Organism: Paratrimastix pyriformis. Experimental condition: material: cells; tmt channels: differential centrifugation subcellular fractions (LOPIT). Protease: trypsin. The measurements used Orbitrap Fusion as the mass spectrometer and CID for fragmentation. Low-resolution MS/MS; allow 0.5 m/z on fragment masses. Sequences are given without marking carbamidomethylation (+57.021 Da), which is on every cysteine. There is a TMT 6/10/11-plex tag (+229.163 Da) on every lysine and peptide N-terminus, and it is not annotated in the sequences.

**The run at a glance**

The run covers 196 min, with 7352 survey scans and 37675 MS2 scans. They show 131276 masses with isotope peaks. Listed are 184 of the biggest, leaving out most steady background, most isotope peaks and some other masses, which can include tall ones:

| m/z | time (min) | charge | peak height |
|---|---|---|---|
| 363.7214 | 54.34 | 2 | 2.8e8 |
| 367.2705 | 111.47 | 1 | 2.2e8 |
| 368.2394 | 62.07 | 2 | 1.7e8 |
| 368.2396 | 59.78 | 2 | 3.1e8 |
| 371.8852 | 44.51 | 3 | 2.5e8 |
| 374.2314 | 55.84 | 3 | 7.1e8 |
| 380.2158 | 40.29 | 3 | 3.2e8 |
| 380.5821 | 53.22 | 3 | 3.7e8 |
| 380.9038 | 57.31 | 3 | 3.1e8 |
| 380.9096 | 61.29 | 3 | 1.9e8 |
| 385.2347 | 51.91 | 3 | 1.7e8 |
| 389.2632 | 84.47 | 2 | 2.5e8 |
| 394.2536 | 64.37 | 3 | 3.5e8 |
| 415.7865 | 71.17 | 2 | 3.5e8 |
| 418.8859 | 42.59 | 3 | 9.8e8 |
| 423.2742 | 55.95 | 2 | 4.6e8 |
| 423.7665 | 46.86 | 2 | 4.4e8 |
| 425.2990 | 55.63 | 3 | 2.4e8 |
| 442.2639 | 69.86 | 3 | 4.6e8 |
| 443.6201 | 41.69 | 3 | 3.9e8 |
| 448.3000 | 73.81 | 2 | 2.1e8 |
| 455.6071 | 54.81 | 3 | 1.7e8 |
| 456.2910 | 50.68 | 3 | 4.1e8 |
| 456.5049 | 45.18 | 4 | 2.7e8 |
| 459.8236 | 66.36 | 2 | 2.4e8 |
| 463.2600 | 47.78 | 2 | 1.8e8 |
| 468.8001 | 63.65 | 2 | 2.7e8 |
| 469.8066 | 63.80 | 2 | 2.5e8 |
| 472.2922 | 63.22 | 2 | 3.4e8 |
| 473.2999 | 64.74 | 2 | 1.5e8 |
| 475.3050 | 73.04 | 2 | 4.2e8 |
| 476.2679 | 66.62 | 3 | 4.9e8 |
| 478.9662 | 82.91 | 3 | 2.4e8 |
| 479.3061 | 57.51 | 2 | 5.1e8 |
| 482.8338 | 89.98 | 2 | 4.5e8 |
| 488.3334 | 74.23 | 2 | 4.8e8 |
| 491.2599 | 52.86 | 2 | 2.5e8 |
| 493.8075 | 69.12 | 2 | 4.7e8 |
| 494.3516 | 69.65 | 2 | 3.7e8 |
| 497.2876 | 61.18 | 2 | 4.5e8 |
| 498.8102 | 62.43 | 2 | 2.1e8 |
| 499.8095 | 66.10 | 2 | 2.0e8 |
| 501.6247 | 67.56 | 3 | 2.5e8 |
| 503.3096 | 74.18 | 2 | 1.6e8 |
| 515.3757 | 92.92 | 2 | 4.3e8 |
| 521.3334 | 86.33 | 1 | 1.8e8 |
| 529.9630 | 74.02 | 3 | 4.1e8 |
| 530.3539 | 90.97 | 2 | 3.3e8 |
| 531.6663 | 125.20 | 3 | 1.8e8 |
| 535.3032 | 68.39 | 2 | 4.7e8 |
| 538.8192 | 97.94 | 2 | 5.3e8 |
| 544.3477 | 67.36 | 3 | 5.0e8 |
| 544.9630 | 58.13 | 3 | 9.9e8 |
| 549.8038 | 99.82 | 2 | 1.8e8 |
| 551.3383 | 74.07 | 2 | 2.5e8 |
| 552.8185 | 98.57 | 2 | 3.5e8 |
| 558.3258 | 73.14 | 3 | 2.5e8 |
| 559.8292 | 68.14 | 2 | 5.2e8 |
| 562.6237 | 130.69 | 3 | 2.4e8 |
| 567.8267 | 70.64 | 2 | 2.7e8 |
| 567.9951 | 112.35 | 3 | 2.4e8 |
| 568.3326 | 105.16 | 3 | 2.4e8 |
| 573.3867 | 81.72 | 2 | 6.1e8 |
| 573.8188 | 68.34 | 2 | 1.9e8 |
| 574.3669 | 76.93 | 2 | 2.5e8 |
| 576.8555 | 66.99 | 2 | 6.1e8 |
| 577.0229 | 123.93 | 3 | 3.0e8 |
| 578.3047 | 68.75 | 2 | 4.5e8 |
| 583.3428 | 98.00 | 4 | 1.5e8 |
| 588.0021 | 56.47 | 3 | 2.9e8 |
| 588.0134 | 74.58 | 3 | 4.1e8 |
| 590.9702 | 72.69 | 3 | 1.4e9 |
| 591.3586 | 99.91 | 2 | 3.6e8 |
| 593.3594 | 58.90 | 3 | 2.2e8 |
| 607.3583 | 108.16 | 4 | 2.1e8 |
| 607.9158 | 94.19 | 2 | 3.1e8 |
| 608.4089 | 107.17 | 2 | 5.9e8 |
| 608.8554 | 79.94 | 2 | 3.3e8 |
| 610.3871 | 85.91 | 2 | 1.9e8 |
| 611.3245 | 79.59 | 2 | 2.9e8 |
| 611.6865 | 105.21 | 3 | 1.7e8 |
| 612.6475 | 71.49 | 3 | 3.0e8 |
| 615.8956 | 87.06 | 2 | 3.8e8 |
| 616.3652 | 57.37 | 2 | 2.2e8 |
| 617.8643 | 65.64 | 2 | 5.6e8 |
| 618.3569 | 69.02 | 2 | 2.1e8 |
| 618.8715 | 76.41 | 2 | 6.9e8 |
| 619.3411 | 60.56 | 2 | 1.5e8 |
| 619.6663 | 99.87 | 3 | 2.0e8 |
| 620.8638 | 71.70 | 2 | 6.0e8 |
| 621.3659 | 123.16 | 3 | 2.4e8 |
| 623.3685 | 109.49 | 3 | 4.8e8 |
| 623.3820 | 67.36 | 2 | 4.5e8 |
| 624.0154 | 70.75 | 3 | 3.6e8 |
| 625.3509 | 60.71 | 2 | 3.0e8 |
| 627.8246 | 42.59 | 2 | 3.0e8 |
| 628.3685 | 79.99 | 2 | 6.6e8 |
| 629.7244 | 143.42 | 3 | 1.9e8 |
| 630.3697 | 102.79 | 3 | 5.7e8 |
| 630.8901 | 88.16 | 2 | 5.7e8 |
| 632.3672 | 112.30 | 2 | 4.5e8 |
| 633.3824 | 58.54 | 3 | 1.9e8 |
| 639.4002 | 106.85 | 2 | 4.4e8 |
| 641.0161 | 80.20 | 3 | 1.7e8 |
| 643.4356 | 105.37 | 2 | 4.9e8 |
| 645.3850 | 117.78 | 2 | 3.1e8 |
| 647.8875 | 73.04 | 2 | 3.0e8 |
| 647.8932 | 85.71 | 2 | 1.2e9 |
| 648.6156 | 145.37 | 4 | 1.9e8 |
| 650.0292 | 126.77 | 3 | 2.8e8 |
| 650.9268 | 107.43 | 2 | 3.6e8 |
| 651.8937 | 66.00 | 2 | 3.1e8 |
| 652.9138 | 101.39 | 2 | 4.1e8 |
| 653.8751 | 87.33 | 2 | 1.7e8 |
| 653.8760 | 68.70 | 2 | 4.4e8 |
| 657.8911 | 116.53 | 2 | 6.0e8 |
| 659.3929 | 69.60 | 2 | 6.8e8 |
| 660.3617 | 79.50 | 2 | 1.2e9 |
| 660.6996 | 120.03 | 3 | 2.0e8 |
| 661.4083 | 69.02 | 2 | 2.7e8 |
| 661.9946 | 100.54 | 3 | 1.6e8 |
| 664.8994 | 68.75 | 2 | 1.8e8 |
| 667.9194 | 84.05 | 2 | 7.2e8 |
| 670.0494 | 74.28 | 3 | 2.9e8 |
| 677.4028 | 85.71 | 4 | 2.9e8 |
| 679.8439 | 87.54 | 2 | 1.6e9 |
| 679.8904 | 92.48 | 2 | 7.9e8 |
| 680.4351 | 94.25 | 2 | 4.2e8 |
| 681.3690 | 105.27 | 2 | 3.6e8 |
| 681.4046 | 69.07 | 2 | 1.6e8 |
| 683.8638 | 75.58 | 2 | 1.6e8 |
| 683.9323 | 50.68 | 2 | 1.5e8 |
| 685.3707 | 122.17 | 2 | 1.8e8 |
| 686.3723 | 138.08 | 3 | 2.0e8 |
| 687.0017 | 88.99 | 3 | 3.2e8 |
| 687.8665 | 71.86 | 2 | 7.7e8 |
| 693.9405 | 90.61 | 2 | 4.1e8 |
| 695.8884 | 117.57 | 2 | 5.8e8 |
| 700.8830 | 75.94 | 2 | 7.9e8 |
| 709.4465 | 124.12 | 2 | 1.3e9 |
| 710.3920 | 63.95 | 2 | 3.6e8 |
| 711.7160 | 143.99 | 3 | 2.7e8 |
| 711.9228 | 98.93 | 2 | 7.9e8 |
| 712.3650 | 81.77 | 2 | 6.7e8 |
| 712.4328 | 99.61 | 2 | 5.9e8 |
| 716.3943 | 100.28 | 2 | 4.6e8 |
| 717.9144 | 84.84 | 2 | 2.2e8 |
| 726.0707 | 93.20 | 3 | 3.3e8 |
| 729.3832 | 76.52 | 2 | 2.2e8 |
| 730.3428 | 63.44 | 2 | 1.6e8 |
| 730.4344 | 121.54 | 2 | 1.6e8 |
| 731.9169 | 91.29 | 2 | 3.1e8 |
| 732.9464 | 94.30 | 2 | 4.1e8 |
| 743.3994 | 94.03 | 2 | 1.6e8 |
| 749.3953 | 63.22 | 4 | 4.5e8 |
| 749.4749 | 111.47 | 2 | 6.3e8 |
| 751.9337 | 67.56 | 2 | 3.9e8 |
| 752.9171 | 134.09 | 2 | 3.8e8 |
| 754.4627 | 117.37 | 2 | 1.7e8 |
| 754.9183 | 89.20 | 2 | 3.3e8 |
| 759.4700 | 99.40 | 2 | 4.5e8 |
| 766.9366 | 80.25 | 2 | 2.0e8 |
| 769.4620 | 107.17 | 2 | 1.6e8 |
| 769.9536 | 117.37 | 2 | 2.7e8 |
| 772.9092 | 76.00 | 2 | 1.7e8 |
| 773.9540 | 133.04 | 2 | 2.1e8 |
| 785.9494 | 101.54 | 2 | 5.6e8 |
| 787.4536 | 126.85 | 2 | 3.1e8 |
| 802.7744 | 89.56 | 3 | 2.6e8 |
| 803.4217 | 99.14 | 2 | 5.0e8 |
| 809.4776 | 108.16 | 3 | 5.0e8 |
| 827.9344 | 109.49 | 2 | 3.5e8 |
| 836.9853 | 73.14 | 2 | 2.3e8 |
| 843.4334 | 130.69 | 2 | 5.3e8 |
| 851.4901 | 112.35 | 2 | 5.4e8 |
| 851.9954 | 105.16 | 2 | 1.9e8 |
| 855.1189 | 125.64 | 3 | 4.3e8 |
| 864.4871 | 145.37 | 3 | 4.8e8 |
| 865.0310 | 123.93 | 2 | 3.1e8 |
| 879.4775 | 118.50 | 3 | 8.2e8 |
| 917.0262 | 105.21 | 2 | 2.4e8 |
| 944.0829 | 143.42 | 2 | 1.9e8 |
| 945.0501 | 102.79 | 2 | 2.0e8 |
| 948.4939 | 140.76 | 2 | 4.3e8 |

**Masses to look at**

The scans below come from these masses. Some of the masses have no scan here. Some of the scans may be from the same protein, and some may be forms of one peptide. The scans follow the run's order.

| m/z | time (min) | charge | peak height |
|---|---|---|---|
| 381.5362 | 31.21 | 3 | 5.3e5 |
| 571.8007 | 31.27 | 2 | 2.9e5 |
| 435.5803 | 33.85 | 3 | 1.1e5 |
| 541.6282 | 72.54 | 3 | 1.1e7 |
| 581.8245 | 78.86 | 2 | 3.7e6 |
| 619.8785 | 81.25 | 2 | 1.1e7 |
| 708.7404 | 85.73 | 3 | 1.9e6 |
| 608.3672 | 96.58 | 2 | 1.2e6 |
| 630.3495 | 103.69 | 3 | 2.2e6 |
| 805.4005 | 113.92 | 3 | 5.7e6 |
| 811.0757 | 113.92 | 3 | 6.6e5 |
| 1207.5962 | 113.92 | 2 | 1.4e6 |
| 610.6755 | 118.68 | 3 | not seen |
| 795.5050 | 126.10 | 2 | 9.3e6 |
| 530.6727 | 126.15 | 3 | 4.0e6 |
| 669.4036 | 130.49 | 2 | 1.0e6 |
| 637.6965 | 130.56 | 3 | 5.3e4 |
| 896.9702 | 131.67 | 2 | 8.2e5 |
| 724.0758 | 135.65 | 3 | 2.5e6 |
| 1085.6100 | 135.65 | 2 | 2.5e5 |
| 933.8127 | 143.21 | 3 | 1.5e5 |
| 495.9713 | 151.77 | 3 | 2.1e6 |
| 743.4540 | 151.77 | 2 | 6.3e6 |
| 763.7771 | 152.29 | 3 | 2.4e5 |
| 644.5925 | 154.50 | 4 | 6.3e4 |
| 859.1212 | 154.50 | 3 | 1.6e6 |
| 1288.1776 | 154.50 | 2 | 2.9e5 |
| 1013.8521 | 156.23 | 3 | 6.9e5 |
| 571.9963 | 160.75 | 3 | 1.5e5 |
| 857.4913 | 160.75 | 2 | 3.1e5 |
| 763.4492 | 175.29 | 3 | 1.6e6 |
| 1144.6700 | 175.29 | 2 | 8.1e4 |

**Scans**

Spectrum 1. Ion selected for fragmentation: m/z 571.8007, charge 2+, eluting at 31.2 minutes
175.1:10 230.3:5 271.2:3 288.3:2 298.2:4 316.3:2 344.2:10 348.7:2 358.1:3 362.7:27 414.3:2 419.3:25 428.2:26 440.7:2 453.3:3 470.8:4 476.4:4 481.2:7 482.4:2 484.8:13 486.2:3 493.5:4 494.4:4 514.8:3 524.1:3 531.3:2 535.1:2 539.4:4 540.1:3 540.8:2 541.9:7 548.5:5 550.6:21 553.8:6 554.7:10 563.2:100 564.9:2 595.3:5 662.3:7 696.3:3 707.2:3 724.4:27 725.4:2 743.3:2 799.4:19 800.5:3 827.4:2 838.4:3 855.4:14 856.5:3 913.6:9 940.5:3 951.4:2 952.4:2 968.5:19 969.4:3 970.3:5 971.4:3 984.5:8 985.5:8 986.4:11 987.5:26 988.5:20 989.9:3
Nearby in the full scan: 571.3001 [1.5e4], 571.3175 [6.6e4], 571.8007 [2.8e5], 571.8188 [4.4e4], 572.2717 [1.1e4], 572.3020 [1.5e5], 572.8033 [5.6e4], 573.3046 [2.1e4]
Proposed sequence: NHNEMLR
How sure: secure
Source protein: Uncharacterized protein (PAPYR_7483, A0ABQ8UD57)
Fragment assignments:
y1	175.1
y2-NH3	271.2
y2	288.3
a1	316.3
b1	344.2
b4²⁺	362.7
y3	419.3
b5²⁺	428.2
a2	453.3
b2	481.2
b2 iso1	482.4
b6²⁺	484.8
y4-NH3	531.3
precursor-H2O²⁺	563.2
b3	595.3
y5	662.3
a4	696.3
b4	724.4
b4 iso1	725.4
y6	799.4
y6 iso1	800.5
b5-NH3	838.4
b5	855.4
b5 iso1	856.5
a6	940.5
b6-NH3	951.4
b6	968.5
b6 iso1	969.4

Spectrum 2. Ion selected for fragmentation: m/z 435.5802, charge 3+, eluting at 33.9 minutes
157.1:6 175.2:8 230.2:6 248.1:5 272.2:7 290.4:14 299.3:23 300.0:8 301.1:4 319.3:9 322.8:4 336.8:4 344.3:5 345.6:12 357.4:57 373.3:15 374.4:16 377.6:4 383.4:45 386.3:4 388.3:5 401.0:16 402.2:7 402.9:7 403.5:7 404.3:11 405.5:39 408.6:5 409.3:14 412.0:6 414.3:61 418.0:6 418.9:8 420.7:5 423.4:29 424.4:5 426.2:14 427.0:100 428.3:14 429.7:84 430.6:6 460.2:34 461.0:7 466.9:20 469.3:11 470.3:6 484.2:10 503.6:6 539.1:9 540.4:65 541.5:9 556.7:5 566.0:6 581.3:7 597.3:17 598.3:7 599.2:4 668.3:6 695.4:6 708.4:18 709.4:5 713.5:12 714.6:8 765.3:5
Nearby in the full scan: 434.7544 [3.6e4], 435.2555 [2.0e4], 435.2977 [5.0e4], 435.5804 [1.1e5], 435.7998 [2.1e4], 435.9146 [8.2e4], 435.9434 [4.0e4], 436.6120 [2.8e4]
Proposed sequence: APAAPAHSPTR
How sure: probable
Source protein: Uncharacterized protein (PAPYR_2704, A0ABQ8UNW9)
Fragment assignments:
y1-H2O	157.1
y1	175.2
y5-H2O²⁺	290.4
y5²⁺	299.3
b5²⁺	319.3
y3	373.3
y7-H2O²⁺	374.4
y7²⁺	383.4
b7-H2O²⁺	414.3
y8²⁺	418.9
b7²⁺	423.4
precursor-H2O³⁺	429.7
y4	460.2
y4 iso1	461.0
b8²⁺	466.9
b3	469.3
b4	540.4
b4 iso1	541.5
y5	597.3
y5 iso1	598.3
y6	668.3
b6	708.4
b6 iso1	709.4
y7	765.3

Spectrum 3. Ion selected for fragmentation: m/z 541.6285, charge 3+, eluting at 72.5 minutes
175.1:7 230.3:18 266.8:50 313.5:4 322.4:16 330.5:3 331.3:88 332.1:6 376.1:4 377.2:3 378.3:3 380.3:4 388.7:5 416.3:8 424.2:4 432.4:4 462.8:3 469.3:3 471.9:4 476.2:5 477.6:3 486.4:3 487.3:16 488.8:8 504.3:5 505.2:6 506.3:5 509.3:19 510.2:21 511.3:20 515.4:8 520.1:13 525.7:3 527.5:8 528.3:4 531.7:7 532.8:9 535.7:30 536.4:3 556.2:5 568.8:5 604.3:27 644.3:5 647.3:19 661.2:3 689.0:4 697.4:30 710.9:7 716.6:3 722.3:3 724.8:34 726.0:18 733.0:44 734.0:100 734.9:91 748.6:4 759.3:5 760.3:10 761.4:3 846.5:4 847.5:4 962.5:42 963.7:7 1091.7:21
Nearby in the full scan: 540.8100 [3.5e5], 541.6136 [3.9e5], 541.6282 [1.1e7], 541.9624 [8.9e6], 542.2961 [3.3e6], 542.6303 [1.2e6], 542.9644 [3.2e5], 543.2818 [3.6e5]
Proposed sequence: WACLSDEKR
How sure: secure
Source protein: Uncharacterized protein (PAPYR_7483, A0ABQ8UD57)
Fragment assignments:
y1	175.1
y2²⁺	266.8
y3²⁺	331.3
y4²⁺	388.7
b1	416.3
y5²⁺	432.4
b2-H2O	469.3
b2	487.3
y6²⁺	488.8
y2-NH3	515.4
precursor-H2O³⁺	535.7
y7²⁺	568.8
y8²⁺	604.3
b3	647.3
b8²⁺	724.8
b4	760.3
b4 iso1	761.4
b5	847.5
b6	962.5
b6 iso1	963.7
b7	1091.7

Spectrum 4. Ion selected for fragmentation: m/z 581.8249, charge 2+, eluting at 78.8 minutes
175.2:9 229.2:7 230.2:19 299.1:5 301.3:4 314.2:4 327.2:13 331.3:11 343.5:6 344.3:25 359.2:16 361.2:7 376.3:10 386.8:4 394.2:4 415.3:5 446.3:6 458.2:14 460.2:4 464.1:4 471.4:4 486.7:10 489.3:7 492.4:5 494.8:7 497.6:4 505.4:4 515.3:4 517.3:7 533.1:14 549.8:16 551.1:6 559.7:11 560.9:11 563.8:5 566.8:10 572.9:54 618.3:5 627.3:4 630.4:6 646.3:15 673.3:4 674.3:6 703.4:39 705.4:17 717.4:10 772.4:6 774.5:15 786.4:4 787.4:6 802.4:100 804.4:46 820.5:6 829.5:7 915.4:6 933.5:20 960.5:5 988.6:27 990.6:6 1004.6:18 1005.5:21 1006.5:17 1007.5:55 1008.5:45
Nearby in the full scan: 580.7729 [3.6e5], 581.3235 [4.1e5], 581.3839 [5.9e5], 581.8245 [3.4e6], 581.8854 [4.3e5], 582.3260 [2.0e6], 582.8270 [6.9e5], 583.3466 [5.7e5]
Proposed sequence: ESSLGVWR
How sure: secure
Source protein: Ribosomal protein S5 domain 2-type protein (PAPYR_6352, A0ABQ8UFM7)
Fragment assignments:
y1	175.2
a1	331.3
b1	359.2
y2	361.2
b2	446.3
y3	460.2
a3	505.4
b3-H2O	515.3
y4	517.3
precursor-H2O²⁺	572.9
a4	618.3
y5	630.4
b4	646.3
b5	703.4
y6	717.4
a6	774.5
y7-H2O	786.4
y7-NH3	787.4
b6	802.4
y7	804.4
a7	960.5
b7	988.6

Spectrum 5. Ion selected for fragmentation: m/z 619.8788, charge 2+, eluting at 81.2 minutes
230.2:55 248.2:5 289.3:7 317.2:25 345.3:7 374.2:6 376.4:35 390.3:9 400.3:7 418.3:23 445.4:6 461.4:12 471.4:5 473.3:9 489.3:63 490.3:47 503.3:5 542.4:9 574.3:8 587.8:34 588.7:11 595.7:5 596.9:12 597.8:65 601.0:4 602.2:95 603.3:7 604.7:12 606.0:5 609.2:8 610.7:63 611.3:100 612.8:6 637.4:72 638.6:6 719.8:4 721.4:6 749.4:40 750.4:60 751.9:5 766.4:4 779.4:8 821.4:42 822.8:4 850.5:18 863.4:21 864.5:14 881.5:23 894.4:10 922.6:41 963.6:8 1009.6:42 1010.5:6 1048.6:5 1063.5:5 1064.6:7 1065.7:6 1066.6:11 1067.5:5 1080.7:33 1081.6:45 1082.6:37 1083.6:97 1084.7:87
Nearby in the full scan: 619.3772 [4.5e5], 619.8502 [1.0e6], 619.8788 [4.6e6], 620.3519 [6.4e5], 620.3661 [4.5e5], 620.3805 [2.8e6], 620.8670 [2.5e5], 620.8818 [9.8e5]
Proposed sequence: STALFNK
How sure: secure
Source protein: Uncharacterized protein (PAPYR_7483, A0ABQ8UD57)
Fragment assignments:
a1	289.3
b1	317.2
y1	376.4
a2	390.3
b2-H2O	400.3
b2	418.3
a3	461.4
b3-H2O	471.4
y2-NH3	473.3
b3	489.3
a4	574.3
precursor-H2O²⁺	611.3
y3	637.4
a5	721.4
b5	749.4
y4	750.4
y5	821.4
b6	863.4
b6 iso1	864.5
y6	922.6

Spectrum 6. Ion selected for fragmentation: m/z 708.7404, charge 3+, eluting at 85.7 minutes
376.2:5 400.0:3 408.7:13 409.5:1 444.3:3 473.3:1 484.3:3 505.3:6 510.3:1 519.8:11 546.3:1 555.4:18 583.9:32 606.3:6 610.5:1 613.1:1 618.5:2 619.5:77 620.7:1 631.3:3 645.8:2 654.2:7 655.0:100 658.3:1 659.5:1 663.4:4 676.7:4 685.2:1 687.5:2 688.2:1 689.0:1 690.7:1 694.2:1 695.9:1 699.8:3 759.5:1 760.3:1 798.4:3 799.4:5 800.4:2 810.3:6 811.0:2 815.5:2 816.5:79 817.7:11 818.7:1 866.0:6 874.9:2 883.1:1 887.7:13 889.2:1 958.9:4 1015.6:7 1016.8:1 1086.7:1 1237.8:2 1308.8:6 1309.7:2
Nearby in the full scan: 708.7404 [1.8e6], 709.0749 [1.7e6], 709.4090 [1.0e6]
Proposed sequence: ATASAPAPAAAGAAPLTEK
How sure: secure
Source protein: Uncharacterized protein (PAPYR_7483, A0ABQ8UD57)
Fragment assignments:
y1	376.2
y5²⁺	408.7
y6²⁺	444.3
b9²⁺	484.3
y2	505.3
b10²⁺	519.8
b11²⁺	555.4
b12²⁺	583.9
y3	606.3
b13²⁺	619.5
b5	631.3
b14-H2O²⁺	645.8
b14²⁺	655.0
y12²⁺	663.4
y5-H2O	798.4
y5	816.5
y5 iso1	817.7
b18-H2O²⁺	866.0
y6	887.7
y8	1015.6

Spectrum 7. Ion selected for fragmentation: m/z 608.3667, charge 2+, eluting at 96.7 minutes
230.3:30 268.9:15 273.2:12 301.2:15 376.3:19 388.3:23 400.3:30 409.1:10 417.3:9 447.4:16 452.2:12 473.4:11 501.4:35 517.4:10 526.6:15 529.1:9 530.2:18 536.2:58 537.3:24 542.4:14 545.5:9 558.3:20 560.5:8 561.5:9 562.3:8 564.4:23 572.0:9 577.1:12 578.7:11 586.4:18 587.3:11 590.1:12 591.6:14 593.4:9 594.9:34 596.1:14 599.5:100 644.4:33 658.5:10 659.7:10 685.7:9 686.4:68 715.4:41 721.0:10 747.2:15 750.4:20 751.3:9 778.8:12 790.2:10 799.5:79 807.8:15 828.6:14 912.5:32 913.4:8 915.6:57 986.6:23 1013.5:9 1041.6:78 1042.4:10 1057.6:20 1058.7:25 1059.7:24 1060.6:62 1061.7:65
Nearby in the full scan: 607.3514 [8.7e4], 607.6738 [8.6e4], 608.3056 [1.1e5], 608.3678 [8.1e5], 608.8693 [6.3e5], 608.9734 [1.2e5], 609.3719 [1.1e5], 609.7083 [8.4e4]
Proposed sequence: ASLGQLLER
How sure: secure
Source protein: Uncharacterized protein (PAPYR_7483, A0ABQ8UD57)
Fragment assignments:
a1	273.2
b1	301.2
b2	388.3
y3	417.3
a3	473.4
b3	501.4
y4	530.2
b4	558.3
precursor-H2O²⁺	599.5
y5	658.5
b5	686.4
y6	715.4
b6	799.5
y7	828.6
b7	912.5
b7 iso1	913.4
y8	915.6
b8	1041.6
b8 iso1	1042.4

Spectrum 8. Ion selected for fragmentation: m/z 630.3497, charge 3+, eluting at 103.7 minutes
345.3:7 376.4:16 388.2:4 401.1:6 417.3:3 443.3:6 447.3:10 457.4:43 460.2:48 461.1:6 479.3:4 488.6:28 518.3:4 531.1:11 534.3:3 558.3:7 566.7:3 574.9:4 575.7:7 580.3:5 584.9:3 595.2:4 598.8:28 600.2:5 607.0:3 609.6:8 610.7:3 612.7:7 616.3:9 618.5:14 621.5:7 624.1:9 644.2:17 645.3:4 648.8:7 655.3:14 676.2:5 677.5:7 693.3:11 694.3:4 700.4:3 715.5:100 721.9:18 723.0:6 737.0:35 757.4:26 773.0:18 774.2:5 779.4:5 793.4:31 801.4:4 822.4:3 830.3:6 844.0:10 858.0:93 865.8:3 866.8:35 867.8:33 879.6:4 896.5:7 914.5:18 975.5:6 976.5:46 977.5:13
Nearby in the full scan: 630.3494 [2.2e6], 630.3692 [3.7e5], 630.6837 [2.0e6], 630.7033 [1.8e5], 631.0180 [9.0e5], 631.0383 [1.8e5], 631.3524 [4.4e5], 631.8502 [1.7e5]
Proposed sequence: DDALLRPGEIYLER
How sure: secure
Source protein: Uncharacterized protein (PAPYR_10242, A0ABQ8U6G5)
Fragment assignments:
y3	417.3
b6²⁺	457.4
b2	460.2
b2 iso1	461.1
y8²⁺	488.6
b3	531.1
b8²⁺	534.3
y9²⁺	566.7
y4	580.3
b9²⁺	598.8
a4	616.3
b4	644.2
b4 iso1	645.3
b10²⁺	655.3
y5	693.3
y5 iso1	694.3
y12²⁺	715.5
b11²⁺	737.0
b5	757.4
y13²⁺	773.0
b12²⁺	793.4
y6	822.4
b13²⁺	858.0
b6-NH3	896.5
y8	976.5
y8 iso1	977.5

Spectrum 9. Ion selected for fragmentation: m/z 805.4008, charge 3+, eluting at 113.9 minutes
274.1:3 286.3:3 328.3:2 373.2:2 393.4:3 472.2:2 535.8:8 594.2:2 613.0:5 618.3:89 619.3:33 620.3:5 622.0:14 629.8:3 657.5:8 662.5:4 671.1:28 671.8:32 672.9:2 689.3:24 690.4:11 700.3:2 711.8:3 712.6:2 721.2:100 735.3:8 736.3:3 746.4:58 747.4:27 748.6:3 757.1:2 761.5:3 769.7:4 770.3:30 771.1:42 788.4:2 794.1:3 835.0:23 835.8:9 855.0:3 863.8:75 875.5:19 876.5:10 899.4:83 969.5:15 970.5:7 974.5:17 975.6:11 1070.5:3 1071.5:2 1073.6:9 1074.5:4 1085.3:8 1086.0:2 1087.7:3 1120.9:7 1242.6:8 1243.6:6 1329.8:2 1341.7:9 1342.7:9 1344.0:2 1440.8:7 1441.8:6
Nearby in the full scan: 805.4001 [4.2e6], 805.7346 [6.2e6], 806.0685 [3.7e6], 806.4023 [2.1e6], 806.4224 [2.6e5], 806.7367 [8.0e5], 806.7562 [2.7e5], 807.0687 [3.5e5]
Proposed sequence: GMTTDAYTGDVVVEGAPQFAR
How sure: secure
Source protein: Uncharacterized protein (PAPYR_7483, A0ABQ8UD57)
Fragment assignments:
y3	393.4
b8²⁺	535.8
b10-H2O²⁺	613.0
y5	618.3
y5 iso1	619.3
b4	620.3
b10²⁺	622.0
b11²⁺	671.8
y6	689.3
y6 iso1	690.4
b12²⁺	721.2
b5	735.3
b5 iso1	736.3
y7	746.4
y7 iso1	747.4
b13-H2O²⁺	761.5
b13²⁺	770.3
b6-H2O	788.4
b14²⁺	835.0
b15²⁺	863.8
y8	875.5
y8 iso1	876.5
b16²⁺	899.4
b7	969.5
b7 iso1	970.5
y9	974.5
y9 iso1	975.6
b8	1070.5
b8 iso1	1071.5
y10	1073.6
y10 iso1	1074.5
b19²⁺	1085.3
b10	1242.6
b10 iso1	1243.6
b11	1341.7
b11 iso1	1342.7
b12	1440.8
b12 iso1	1441.8

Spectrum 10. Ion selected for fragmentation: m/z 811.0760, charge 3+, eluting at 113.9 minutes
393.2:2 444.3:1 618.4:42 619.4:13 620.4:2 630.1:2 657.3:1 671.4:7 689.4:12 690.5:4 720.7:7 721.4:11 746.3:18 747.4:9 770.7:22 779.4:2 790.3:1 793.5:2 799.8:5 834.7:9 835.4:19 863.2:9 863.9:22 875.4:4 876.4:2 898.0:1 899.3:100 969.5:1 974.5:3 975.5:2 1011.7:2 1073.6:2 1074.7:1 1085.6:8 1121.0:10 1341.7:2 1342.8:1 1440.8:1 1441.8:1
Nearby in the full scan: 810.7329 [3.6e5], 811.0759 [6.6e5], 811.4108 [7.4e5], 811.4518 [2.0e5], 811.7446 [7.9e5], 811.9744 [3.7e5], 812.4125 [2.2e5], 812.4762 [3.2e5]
Proposed sequence: GM(+15.99)TTDAYTGDVVVEGAPQFAR at M+1
How sure: probable
Source protein: Uncharacterized protein (PAPYR_7483, A0ABQ8UD57)
Fragment assignments:
y3	393.2
y5	618.4
y5 iso1	619.4
y6-H2O	671.4
y6	689.4
y6 iso1	690.5
y7	746.3
y7 iso1	747.4
y8	875.4
y8 iso1	876.4
y9	974.5
y9 iso1	975.5
y10	1073.6
y10 iso1	1074.7

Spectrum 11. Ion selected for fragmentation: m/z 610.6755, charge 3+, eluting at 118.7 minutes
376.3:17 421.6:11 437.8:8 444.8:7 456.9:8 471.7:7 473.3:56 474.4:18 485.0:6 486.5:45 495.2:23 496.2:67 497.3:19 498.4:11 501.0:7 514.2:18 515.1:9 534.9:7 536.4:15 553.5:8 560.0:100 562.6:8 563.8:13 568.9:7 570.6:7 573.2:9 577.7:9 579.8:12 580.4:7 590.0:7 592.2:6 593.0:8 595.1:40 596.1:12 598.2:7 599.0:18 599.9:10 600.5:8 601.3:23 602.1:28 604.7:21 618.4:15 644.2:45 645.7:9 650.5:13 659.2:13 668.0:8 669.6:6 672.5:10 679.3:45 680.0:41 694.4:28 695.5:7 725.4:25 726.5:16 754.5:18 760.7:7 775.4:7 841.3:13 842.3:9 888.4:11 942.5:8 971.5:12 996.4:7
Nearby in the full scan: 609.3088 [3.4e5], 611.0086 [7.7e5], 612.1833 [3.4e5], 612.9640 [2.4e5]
Proposed sequence: VPADLYTFVVPHSR
How sure: secure
Source protein: Uncharacterized protein (PAPYR_10242, A0ABQ8U6G5)
Fragment assignments:
y7²⁺	421.6
y8²⁺	471.7
b7-H2O²⁺	486.5
b7²⁺	495.2
y4	496.2
y9²⁺	553.5
b8-H2O²⁺	560.0
b8²⁺	568.9
y5	595.1
y5 iso1	596.1
precursor-H2O³⁺	604.7
b9²⁺	618.4
y6	694.4
y6 iso1	695.5
b5	725.4
y7	841.3
y7 iso1	842.3
b6	888.4
y8	942.5
b7-H2O	971.5

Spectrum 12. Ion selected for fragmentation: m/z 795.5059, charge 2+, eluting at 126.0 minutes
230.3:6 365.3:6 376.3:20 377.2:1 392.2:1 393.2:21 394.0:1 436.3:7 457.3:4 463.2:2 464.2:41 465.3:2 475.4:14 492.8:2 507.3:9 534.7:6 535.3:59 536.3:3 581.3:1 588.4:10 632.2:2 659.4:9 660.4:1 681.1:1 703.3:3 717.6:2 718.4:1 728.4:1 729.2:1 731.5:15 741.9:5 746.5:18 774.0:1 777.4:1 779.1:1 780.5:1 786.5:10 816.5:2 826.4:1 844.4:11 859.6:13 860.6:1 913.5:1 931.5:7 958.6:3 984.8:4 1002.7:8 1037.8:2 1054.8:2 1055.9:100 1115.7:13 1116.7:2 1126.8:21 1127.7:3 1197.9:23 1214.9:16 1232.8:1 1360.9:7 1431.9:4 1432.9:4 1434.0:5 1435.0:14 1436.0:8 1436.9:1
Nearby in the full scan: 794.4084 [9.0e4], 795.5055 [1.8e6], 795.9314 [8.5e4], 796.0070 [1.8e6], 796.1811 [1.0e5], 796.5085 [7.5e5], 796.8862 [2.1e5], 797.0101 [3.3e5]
Proposed sequence: YAAPVLSALVK
How sure: secure
Source protein: Uncharacterized protein (PAPYR_7483, A0ABQ8UD57)
Fragment assignments:
a1	365.3
y1	376.3
y1 iso1	377.2
b1	393.2
a2	436.3
y2-H2O	457.3
b2	464.2
b2 iso1	465.3
y2	475.4
a3	507.3
b3	535.3
b3 iso1	536.3
y3	588.4
y4	659.4
y4 iso1	660.4
b5	731.5
y5	746.5
precursor-H2O²⁺	786.5
a6	816.5
b6	844.4
y6	859.6
y6 iso1	860.6
b7-H2O	913.5
b7	931.5
y7	958.6
b8	1002.7
y8	1055.9
b9	1115.7
b9 iso1	1116.7
y9	1126.8
y9 iso1	1127.7
y10	1197.9

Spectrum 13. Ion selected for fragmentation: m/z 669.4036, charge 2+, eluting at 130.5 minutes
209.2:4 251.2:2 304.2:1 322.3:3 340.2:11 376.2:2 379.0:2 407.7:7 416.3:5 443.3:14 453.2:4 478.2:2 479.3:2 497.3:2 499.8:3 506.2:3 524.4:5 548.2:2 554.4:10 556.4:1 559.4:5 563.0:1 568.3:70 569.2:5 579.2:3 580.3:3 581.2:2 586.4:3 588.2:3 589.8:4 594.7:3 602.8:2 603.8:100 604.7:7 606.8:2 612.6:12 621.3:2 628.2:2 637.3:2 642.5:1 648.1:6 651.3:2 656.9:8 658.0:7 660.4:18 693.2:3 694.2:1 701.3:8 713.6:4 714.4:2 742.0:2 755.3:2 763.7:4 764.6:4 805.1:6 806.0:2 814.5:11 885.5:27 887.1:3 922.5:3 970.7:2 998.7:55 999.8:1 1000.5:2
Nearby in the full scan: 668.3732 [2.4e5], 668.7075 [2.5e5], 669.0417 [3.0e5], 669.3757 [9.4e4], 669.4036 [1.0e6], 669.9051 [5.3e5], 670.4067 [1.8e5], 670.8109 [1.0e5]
Proposed sequence: ADTALLALHAL
How sure: secure
Source protein: Uncharacterized protein (PAPYR_7483, A0ABQ8UD57)
Fragment assignments:
y3-H2O	322.3
y3	340.2
b2	416.3
y4	453.2
y5	524.4
b9²⁺	568.3
b4	588.2
b10²⁺	603.8
y6	637.3
precursor-H2O²⁺	660.4
b5	701.3
b6	814.5
b7	885.5
y9	922.5
b8	998.7
b8 iso1	999.8

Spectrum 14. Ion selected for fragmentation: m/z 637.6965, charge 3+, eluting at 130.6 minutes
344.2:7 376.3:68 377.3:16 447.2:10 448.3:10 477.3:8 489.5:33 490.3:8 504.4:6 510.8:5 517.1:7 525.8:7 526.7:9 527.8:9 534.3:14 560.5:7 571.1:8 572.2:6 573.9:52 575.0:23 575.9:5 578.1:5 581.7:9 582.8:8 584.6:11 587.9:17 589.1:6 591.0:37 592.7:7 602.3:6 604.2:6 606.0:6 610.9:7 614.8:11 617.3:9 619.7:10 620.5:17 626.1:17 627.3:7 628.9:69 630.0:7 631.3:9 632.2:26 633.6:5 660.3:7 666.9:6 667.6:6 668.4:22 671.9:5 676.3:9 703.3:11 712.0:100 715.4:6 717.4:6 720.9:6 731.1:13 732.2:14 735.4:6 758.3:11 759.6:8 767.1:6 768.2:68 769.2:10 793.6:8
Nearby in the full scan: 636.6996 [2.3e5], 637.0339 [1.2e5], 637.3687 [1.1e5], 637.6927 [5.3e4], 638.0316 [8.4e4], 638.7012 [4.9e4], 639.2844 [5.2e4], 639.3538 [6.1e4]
Proposed sequence: FLDAYNNLGNALK
How sure: secure
Source protein: protein O-GlcNAc transferase (PAPYR_3098, A0ABQ8UMS5)
Fragment assignments:
y1	376.3
b6²⁺	477.3
y2	489.5
b7²⁺	534.3
y3	560.5
b8²⁺	591.0
b9²⁺	619.7
b4 or b10²⁺	676.3
y12²⁺	768.2

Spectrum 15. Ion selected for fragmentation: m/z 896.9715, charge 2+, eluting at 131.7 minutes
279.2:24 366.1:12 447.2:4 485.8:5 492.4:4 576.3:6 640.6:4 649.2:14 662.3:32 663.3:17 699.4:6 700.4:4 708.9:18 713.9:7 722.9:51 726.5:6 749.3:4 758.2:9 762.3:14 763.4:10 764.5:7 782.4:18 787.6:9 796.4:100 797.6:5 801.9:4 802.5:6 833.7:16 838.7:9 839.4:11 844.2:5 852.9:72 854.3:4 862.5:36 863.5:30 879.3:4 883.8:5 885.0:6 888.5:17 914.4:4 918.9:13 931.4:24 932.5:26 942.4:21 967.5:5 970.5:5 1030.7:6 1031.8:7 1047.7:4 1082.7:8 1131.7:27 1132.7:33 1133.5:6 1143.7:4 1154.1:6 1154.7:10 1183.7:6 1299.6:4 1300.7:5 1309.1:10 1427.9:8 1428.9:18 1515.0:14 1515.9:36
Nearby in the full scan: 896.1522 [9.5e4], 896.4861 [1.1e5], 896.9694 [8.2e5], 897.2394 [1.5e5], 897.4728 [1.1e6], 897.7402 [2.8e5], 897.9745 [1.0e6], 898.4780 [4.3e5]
Proposed sequence: QLDLYPATPAGASPY
How sure: secure
Source protein: Uncharacterized protein (PAPYR_7483, A0ABQ8UD57)
Fragment assignments:
y2	279.2
y3	366.1
y7	662.3
y7 iso1	663.3
b4	699.4
y8	763.4
b5	862.5
y10	931.4
b6-NH3	942.4
b7	1030.7
b8	1131.7
b10	1299.6
b12	1427.9

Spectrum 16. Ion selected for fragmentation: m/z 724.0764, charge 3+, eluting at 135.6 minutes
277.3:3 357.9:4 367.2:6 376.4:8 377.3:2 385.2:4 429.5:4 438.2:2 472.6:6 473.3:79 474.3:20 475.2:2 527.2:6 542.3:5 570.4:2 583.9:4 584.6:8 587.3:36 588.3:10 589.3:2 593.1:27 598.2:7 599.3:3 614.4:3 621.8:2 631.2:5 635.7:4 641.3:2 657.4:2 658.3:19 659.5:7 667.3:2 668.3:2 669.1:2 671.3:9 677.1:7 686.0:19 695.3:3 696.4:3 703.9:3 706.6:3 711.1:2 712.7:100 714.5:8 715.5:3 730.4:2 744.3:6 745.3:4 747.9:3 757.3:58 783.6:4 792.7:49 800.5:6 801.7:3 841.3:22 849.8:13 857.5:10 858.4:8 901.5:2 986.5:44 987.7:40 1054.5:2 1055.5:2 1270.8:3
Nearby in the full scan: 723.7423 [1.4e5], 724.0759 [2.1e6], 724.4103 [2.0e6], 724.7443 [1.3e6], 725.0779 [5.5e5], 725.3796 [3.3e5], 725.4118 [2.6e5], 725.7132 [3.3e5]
Proposed sequence: CLQLLEPWTAAANPK
How sure: secure
Source protein: Uncharacterized protein (PAPYR_7483, A0ABQ8UD57)
Fragment assignments:
y1	376.4
y1 iso1	377.3
y2	473.3
y2 iso1	474.3
b7²⁺	542.3
y3	587.3
y3 iso1	588.3
y9²⁺	593.1
b3	631.2
y10²⁺	657.4
y4	658.3
y4 iso1	659.5
b9²⁺	686.0
b10-H2O²⁺	712.7
b4	744.3
b11²⁺	757.3
b12²⁺	792.7
y6	800.5
b13²⁺	849.8
b5	857.5
y7	901.5
b6	986.5

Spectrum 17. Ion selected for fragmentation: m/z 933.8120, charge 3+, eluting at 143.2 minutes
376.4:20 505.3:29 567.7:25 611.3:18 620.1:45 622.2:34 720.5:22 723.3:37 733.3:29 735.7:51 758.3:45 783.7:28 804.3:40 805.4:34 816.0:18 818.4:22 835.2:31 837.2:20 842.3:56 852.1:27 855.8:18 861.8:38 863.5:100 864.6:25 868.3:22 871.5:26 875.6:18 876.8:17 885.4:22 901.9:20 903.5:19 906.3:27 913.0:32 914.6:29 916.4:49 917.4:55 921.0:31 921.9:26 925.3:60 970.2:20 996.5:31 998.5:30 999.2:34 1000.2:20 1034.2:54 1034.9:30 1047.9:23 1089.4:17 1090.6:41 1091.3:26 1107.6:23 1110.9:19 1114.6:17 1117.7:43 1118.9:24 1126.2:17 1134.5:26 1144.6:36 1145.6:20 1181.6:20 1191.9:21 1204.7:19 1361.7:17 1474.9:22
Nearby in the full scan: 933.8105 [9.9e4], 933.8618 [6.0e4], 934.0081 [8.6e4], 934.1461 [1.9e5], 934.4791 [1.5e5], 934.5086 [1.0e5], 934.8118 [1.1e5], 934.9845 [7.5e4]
Proposed sequence: YTQIQAPCFTSGVSLLAIDSENR
How sure: secure
Source protein: N-acetyltransferase domain-containing protein (PAPYR_318, A0ABQ8V1W5)
Fragment assignments:
y4	505.3
y5	620.1
b3	622.2
b10²⁺	720.5
y6	733.3
y7	804.3
b13²⁺	842.3
b5	863.5
b5 iso1	864.6
b14²⁺ or y16²⁺	885.4
b6-H2O	916.4
y8	917.4
b16²⁺	998.5
b17²⁺	1034.2
y20²⁺	1089.4
b18²⁺	1090.6
y10	1117.7
y10 iso1	1118.9
b20²⁺	1191.9

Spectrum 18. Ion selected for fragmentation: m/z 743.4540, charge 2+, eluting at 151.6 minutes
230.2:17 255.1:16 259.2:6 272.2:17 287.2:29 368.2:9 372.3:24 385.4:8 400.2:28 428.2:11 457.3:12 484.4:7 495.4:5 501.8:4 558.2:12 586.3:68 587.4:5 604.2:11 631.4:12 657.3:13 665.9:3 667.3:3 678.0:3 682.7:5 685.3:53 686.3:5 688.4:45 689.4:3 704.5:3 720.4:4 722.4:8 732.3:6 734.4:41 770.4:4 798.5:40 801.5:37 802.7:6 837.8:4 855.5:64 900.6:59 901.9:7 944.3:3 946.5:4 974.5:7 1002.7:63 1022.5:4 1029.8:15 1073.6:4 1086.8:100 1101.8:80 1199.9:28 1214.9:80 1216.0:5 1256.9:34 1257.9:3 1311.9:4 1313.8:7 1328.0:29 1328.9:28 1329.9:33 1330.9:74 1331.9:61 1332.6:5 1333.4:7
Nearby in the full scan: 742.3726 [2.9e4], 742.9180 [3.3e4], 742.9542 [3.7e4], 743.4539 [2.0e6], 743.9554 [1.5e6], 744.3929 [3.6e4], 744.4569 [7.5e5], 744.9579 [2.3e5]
Proposed sequence: GIGEVLGFVLPR
How sure: secure
Source protein: Uncharacterized protein (PAPYR_7483, A0ABQ8UD57)
Fragment assignments:
y2-NH3	255.1
a1	259.2
y2	272.2
b1	287.2
y3-NH3	368.2
a2	372.3
y3	385.4
b2	400.2
b3	457.3
y4	484.4
a4	558.2
b4	586.3
b4 iso1	587.4
y5	631.4
a5	657.3
b5-H2O	667.3
b5	685.3
b5 iso1	686.3
y6	688.4
y6 iso1	689.4
precursor-H2O²⁺	734.4
b6	798.5
y7	801.5
b7	855.5
y8	900.6
a8	974.5
b8	1002.7
y9	1029.8
a9	1073.6
y10	1086.8
b9	1101.8
y11	1199.9
b10	1214.9
b10 iso1	1216.0
b11	1311.9

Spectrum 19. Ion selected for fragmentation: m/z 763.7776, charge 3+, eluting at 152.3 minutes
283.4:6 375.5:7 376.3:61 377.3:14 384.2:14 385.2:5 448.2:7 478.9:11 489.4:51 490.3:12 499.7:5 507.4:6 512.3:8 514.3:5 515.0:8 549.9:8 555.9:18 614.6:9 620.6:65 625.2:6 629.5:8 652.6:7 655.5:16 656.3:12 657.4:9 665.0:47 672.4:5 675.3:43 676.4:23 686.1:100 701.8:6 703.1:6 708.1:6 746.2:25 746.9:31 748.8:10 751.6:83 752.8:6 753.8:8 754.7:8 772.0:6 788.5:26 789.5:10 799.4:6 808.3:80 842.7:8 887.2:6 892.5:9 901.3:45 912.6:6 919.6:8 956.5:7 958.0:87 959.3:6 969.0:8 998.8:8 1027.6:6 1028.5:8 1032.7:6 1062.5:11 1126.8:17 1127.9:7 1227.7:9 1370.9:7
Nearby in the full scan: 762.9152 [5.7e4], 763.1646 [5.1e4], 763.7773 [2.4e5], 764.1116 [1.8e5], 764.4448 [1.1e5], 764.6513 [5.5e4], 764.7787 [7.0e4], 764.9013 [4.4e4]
Proposed sequence: SPVSATLAATEIMLN(+0.98)AIK
How sure: probable
Source protein: deoxyribose-phosphate aldolase (PAPYR_5681, A0ABQ8ULX1)
Fragment assignments:
y1	376.3
y1 iso1	377.3
b8²⁺	478.9
y2	489.4
y2 iso1	490.3
b9²⁺	514.3
b10-H2O²⁺	555.9
b11-H2O²⁺	620.6
b11²⁺	629.5
y4	675.3
y4 iso1	676.4
b12²⁺	686.1
y11²⁺	703.1
b13²⁺	751.6
y5	788.5
y5 iso1	789.5
b14²⁺	808.3
b16-H2O²⁺ or b16-NH3²⁺	892.5
b16²⁺	901.3
y6	919.6
b8	956.5
b17²⁺	958.0
b9	1027.6
y7	1032.7
b12	1370.9

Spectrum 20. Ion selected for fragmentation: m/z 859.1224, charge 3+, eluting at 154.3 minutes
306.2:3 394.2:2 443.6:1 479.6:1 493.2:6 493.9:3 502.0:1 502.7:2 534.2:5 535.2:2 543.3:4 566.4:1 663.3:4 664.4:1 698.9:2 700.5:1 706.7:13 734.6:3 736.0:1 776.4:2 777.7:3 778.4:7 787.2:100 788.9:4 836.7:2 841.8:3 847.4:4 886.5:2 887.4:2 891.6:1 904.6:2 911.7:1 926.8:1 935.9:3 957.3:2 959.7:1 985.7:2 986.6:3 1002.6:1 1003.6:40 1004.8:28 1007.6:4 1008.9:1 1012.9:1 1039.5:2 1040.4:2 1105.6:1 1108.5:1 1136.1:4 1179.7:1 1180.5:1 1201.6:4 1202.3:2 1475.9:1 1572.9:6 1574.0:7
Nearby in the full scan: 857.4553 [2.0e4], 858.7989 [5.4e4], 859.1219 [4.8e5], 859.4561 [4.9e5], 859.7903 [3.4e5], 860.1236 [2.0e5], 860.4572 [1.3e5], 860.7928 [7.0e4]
Proposed sequence: TVLYPTVPPQAATCALEDIMR
How sure: secure
Source protein: Uncharacterized protein (PAPYR_7483, A0ABQ8UD57)
Fragment assignments:
y2	306.2
y4	534.2
y4 iso1	535.2
b3	543.3
y5	663.3
y5 iso1	664.4
b4	706.7
b12²⁺	734.6
y14²⁺	787.2
y15²⁺	836.7
y7	847.4
b6-H2O	886.5
b6	904.6
y17²⁺	935.9
b7-H2O	985.7
b7	1003.6
b7 iso1	1004.8
y8	1007.6
y14	1572.9
y14 iso1	1574.0

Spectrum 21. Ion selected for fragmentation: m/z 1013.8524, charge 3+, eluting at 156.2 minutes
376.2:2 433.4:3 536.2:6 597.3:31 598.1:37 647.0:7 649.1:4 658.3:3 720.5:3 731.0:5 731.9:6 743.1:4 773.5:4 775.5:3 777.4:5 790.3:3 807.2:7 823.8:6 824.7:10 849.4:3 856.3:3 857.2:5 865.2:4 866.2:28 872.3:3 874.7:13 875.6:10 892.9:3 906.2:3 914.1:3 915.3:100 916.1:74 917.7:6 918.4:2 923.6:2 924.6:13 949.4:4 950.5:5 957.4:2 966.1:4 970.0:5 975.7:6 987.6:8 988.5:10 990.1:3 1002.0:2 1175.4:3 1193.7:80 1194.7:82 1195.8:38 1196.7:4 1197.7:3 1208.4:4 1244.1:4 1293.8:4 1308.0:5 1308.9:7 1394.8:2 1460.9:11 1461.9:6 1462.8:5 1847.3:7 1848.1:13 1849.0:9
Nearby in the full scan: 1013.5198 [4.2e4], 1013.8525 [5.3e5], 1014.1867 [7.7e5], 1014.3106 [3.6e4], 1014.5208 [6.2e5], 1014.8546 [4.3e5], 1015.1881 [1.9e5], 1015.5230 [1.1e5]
Proposed sequence: SLTLETINDDEWTVPFGDQLCK
How sure: secure
Source protein: Uncharacterized protein (PAPYR_7483, A0ABQ8UD57)
Fragment assignments:
y1	376.2
y2	536.2
y8²⁺	597.3
y9²⁺	647.0
b11²⁺	731.0
b5	773.5
y4	777.4
b6 or b13²⁺	874.7
b14-H2O²⁺	915.3
y6	949.4
y14²⁺	970.0
b7	987.6
y8	1193.7
b11	1460.9
b11 iso1	1461.9

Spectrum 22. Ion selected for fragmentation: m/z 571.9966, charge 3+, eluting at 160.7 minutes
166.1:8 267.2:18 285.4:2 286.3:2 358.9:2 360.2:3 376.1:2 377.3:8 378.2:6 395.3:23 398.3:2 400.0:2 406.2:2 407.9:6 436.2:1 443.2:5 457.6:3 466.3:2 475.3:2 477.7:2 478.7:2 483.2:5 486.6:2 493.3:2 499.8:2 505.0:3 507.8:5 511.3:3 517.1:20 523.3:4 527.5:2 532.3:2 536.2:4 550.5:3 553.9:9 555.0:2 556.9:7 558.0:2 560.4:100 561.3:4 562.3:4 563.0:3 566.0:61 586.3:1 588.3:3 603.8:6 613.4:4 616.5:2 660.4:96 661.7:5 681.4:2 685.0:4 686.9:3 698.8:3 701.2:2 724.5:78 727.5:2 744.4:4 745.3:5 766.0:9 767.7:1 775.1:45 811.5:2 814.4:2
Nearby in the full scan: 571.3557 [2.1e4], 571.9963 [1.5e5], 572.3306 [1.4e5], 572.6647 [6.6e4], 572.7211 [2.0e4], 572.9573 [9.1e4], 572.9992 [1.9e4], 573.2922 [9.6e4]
Proposed sequence: ADTALLALHALQTF
How sure: secure
Source protein: Uncharacterized protein (PAPYR_7483, A0ABQ8UD57)
Fragment assignments:
y1	166.1
y2	267.2
y3-H2O	377.3
y3	395.3
b2-H2O	398.3
precursor-H2O³⁺	566.0
b4	588.3
b11²⁺	660.4
b12²⁺	724.5
b13-H2O²⁺	766.0
b13²⁺	775.1

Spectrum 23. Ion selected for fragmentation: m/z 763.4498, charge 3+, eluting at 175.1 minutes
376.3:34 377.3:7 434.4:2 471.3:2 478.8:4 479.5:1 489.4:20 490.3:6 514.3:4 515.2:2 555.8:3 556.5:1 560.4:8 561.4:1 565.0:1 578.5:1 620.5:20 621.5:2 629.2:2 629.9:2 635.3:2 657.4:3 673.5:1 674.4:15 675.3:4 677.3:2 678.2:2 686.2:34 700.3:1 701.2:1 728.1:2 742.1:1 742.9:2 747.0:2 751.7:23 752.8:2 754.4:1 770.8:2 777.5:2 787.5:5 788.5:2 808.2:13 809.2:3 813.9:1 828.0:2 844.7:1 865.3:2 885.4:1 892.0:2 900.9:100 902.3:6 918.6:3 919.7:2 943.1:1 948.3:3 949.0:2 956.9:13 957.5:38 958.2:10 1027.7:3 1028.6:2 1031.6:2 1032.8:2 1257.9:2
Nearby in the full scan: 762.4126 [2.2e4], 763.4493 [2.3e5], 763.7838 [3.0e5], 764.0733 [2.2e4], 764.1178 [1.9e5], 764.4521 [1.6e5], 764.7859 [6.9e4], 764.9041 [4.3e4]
Compared with scan 19, this peptide measures about 0.98 Da lighter. Shared peaks include that scan's b9²⁺, b12²⁺, b13²⁺, b14²⁺, b16²⁺, b17²⁺, y1 and y2.
Proposed sequence: SPVSATLAATEIMLNAIK
How sure: secure
Source protein: deoxyribose-phosphate aldolase (PAPYR_5681, A0ABQ8ULX1)
Fragment assignments:
y1	376.3
y1 iso1	377.3
y2	489.4
y2 iso1	490.3
b9²⁺	514.3
b10-H2O²⁺	555.8
y3	560.4
y3 iso1	561.4
b11-H2O²⁺	620.5
y4-NH3	657.4
y4	674.4
y4 iso1	675.3
b12²⁺	686.2
b13²⁺	751.7
y5	787.5
y5 iso1	788.5
b14²⁺	808.2
b16²⁺	900.9
y6	918.6
y6 iso1	919.7
b17-H2O²⁺	948.3
b17²⁺	957.5
b9	1027.7
b9 iso1	1028.6

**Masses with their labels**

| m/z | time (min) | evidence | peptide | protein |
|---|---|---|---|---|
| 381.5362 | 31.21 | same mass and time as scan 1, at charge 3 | NHNEMLR | Uncharacterized protein (A0ABQ8UD57) |
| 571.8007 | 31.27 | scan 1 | NHNEMLR | Uncharacterized protein (A0ABQ8UD57) |
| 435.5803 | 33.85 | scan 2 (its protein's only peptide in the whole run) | APAAPAHSPTR | Uncharacterized protein (A0ABQ8UNW9) (rests on one peptide) |
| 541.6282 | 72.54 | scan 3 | WACLSDEKR | Uncharacterized protein (A0ABQ8UD57) |
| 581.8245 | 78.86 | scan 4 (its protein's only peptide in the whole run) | ESSLGVWR | Ribosomal protein S5 domain 2-type protein (A0ABQ8UFM7) (rests on one peptide) |
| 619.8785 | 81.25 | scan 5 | STALFNK | Uncharacterized protein (A0ABQ8UD57) |
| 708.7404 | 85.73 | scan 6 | ATASAPAPAAAGAAPLTEK | Uncharacterized protein (A0ABQ8UD57) |
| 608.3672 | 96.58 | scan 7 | ASLGQLLER | Uncharacterized protein (A0ABQ8UD57) |
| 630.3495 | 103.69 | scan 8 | DDALLRPGEIYLER | Uncharacterized protein (A0ABQ8U6G5) |
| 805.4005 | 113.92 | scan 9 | GMTTDAYTGDVVVEGAPQFAR | Uncharacterized protein (A0ABQ8UD57) |
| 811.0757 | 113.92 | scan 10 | GM(+15.99)TTDAYTGDVVVEGAPQFAR at M+1 | Uncharacterized protein (A0ABQ8UD57) |
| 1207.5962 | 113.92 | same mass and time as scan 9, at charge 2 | GMTTDAYTGDVVVEGAPQFAR | Uncharacterized protein (A0ABQ8UD57) |
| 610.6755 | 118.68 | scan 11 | VPADLYTFVVPHSR | Uncharacterized protein (A0ABQ8U6G5) |
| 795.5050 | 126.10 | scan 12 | YAAPVLSALVK | Uncharacterized protein (A0ABQ8UD57) |
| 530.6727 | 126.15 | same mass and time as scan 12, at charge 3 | YAAPVLSALVK | Uncharacterized protein (A0ABQ8UD57) |
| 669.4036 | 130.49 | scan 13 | ADTALLALHAL | Uncharacterized protein (A0ABQ8UD57) |
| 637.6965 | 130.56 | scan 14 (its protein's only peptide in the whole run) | FLDAYNNLGNALK | protein O-GlcNAc transferase (A0ABQ8UMS5) (rests on one peptide) |
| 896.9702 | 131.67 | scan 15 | QLDLYPATPAGASPY | Uncharacterized protein (A0ABQ8UD57) |
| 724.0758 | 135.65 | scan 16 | CLQLLEPWTAAANPK | Uncharacterized protein (A0ABQ8UD57) |
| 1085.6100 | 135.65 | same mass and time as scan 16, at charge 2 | CLQLLEPWTAAANPK | Uncharacterized protein (A0ABQ8UD57) |
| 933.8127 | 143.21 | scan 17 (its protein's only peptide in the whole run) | YTQIQAPCFTSGVSLLAIDSENR | N-acetyltransferase domain-containing protein (A0ABQ8V1W5) (rests on one peptide) |
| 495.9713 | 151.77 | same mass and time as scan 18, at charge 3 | GIGEVLGFVLPR | Uncharacterized protein (A0ABQ8UD57) |
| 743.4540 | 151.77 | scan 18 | GIGEVLGFVLPR | Uncharacterized protein (A0ABQ8UD57) |
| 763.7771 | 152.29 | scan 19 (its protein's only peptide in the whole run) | SPVSATLAATEIMLN(+0.98)AIK | deoxyribose-phosphate aldolase (A0ABQ8ULX1) (rests on one peptide) |
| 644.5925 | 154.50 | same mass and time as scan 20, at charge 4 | TVLYPTVPPQAATCALEDIMR | Uncharacterized protein (A0ABQ8UD57) |
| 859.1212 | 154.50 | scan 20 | TVLYPTVPPQAATCALEDIMR | Uncharacterized protein (A0ABQ8UD57) |
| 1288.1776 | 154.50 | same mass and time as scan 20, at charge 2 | TVLYPTVPPQAATCALEDIMR | Uncharacterized protein (A0ABQ8UD57) |
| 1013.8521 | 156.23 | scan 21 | SLTLETINDDEWTVPFGDQLCK | Uncharacterized protein (A0ABQ8UD57) |
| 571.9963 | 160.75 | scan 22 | ADTALLALHALQTF | Uncharacterized protein (A0ABQ8UD57) |
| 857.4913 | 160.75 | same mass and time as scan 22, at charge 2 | ADTALLALHALQTF | Uncharacterized protein (A0ABQ8UD57) |
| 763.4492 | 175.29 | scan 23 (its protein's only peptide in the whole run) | SPVSATLAATEIMLNAIK | deoxyribose-phosphate aldolase (A0ABQ8ULX1) (rests on one peptide) |
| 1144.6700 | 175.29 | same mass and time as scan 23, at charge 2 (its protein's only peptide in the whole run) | SPVSATLAATEIMLNAIK | deoxyribose-phosphate aldolase (A0ABQ8ULX1) (rests on one peptide) |

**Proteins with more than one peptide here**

- Scans 1, 3, 5, 6, 7, 9, 10, 12, 13, 15, 16, 18, 20, 21 and 22: 14 peptides of Uncharacterized protein (PAPYR_7483, A0ABQ8UD57). These scans cover residues 338-344, 650-686, 760-766, 1052-1066, 1105-1116, 1190-1210, 1318-1331, 1394-1414, 1486-1504, 1532-1540, 1664-1674 and 1689-1697 of its 1901 residues.
- Scans 8 and 11: 2 peptides of Uncharacterized protein (PAPYR_10242, A0ABQ8U6G5). These scans cover residues 209-236 of its 872 residues.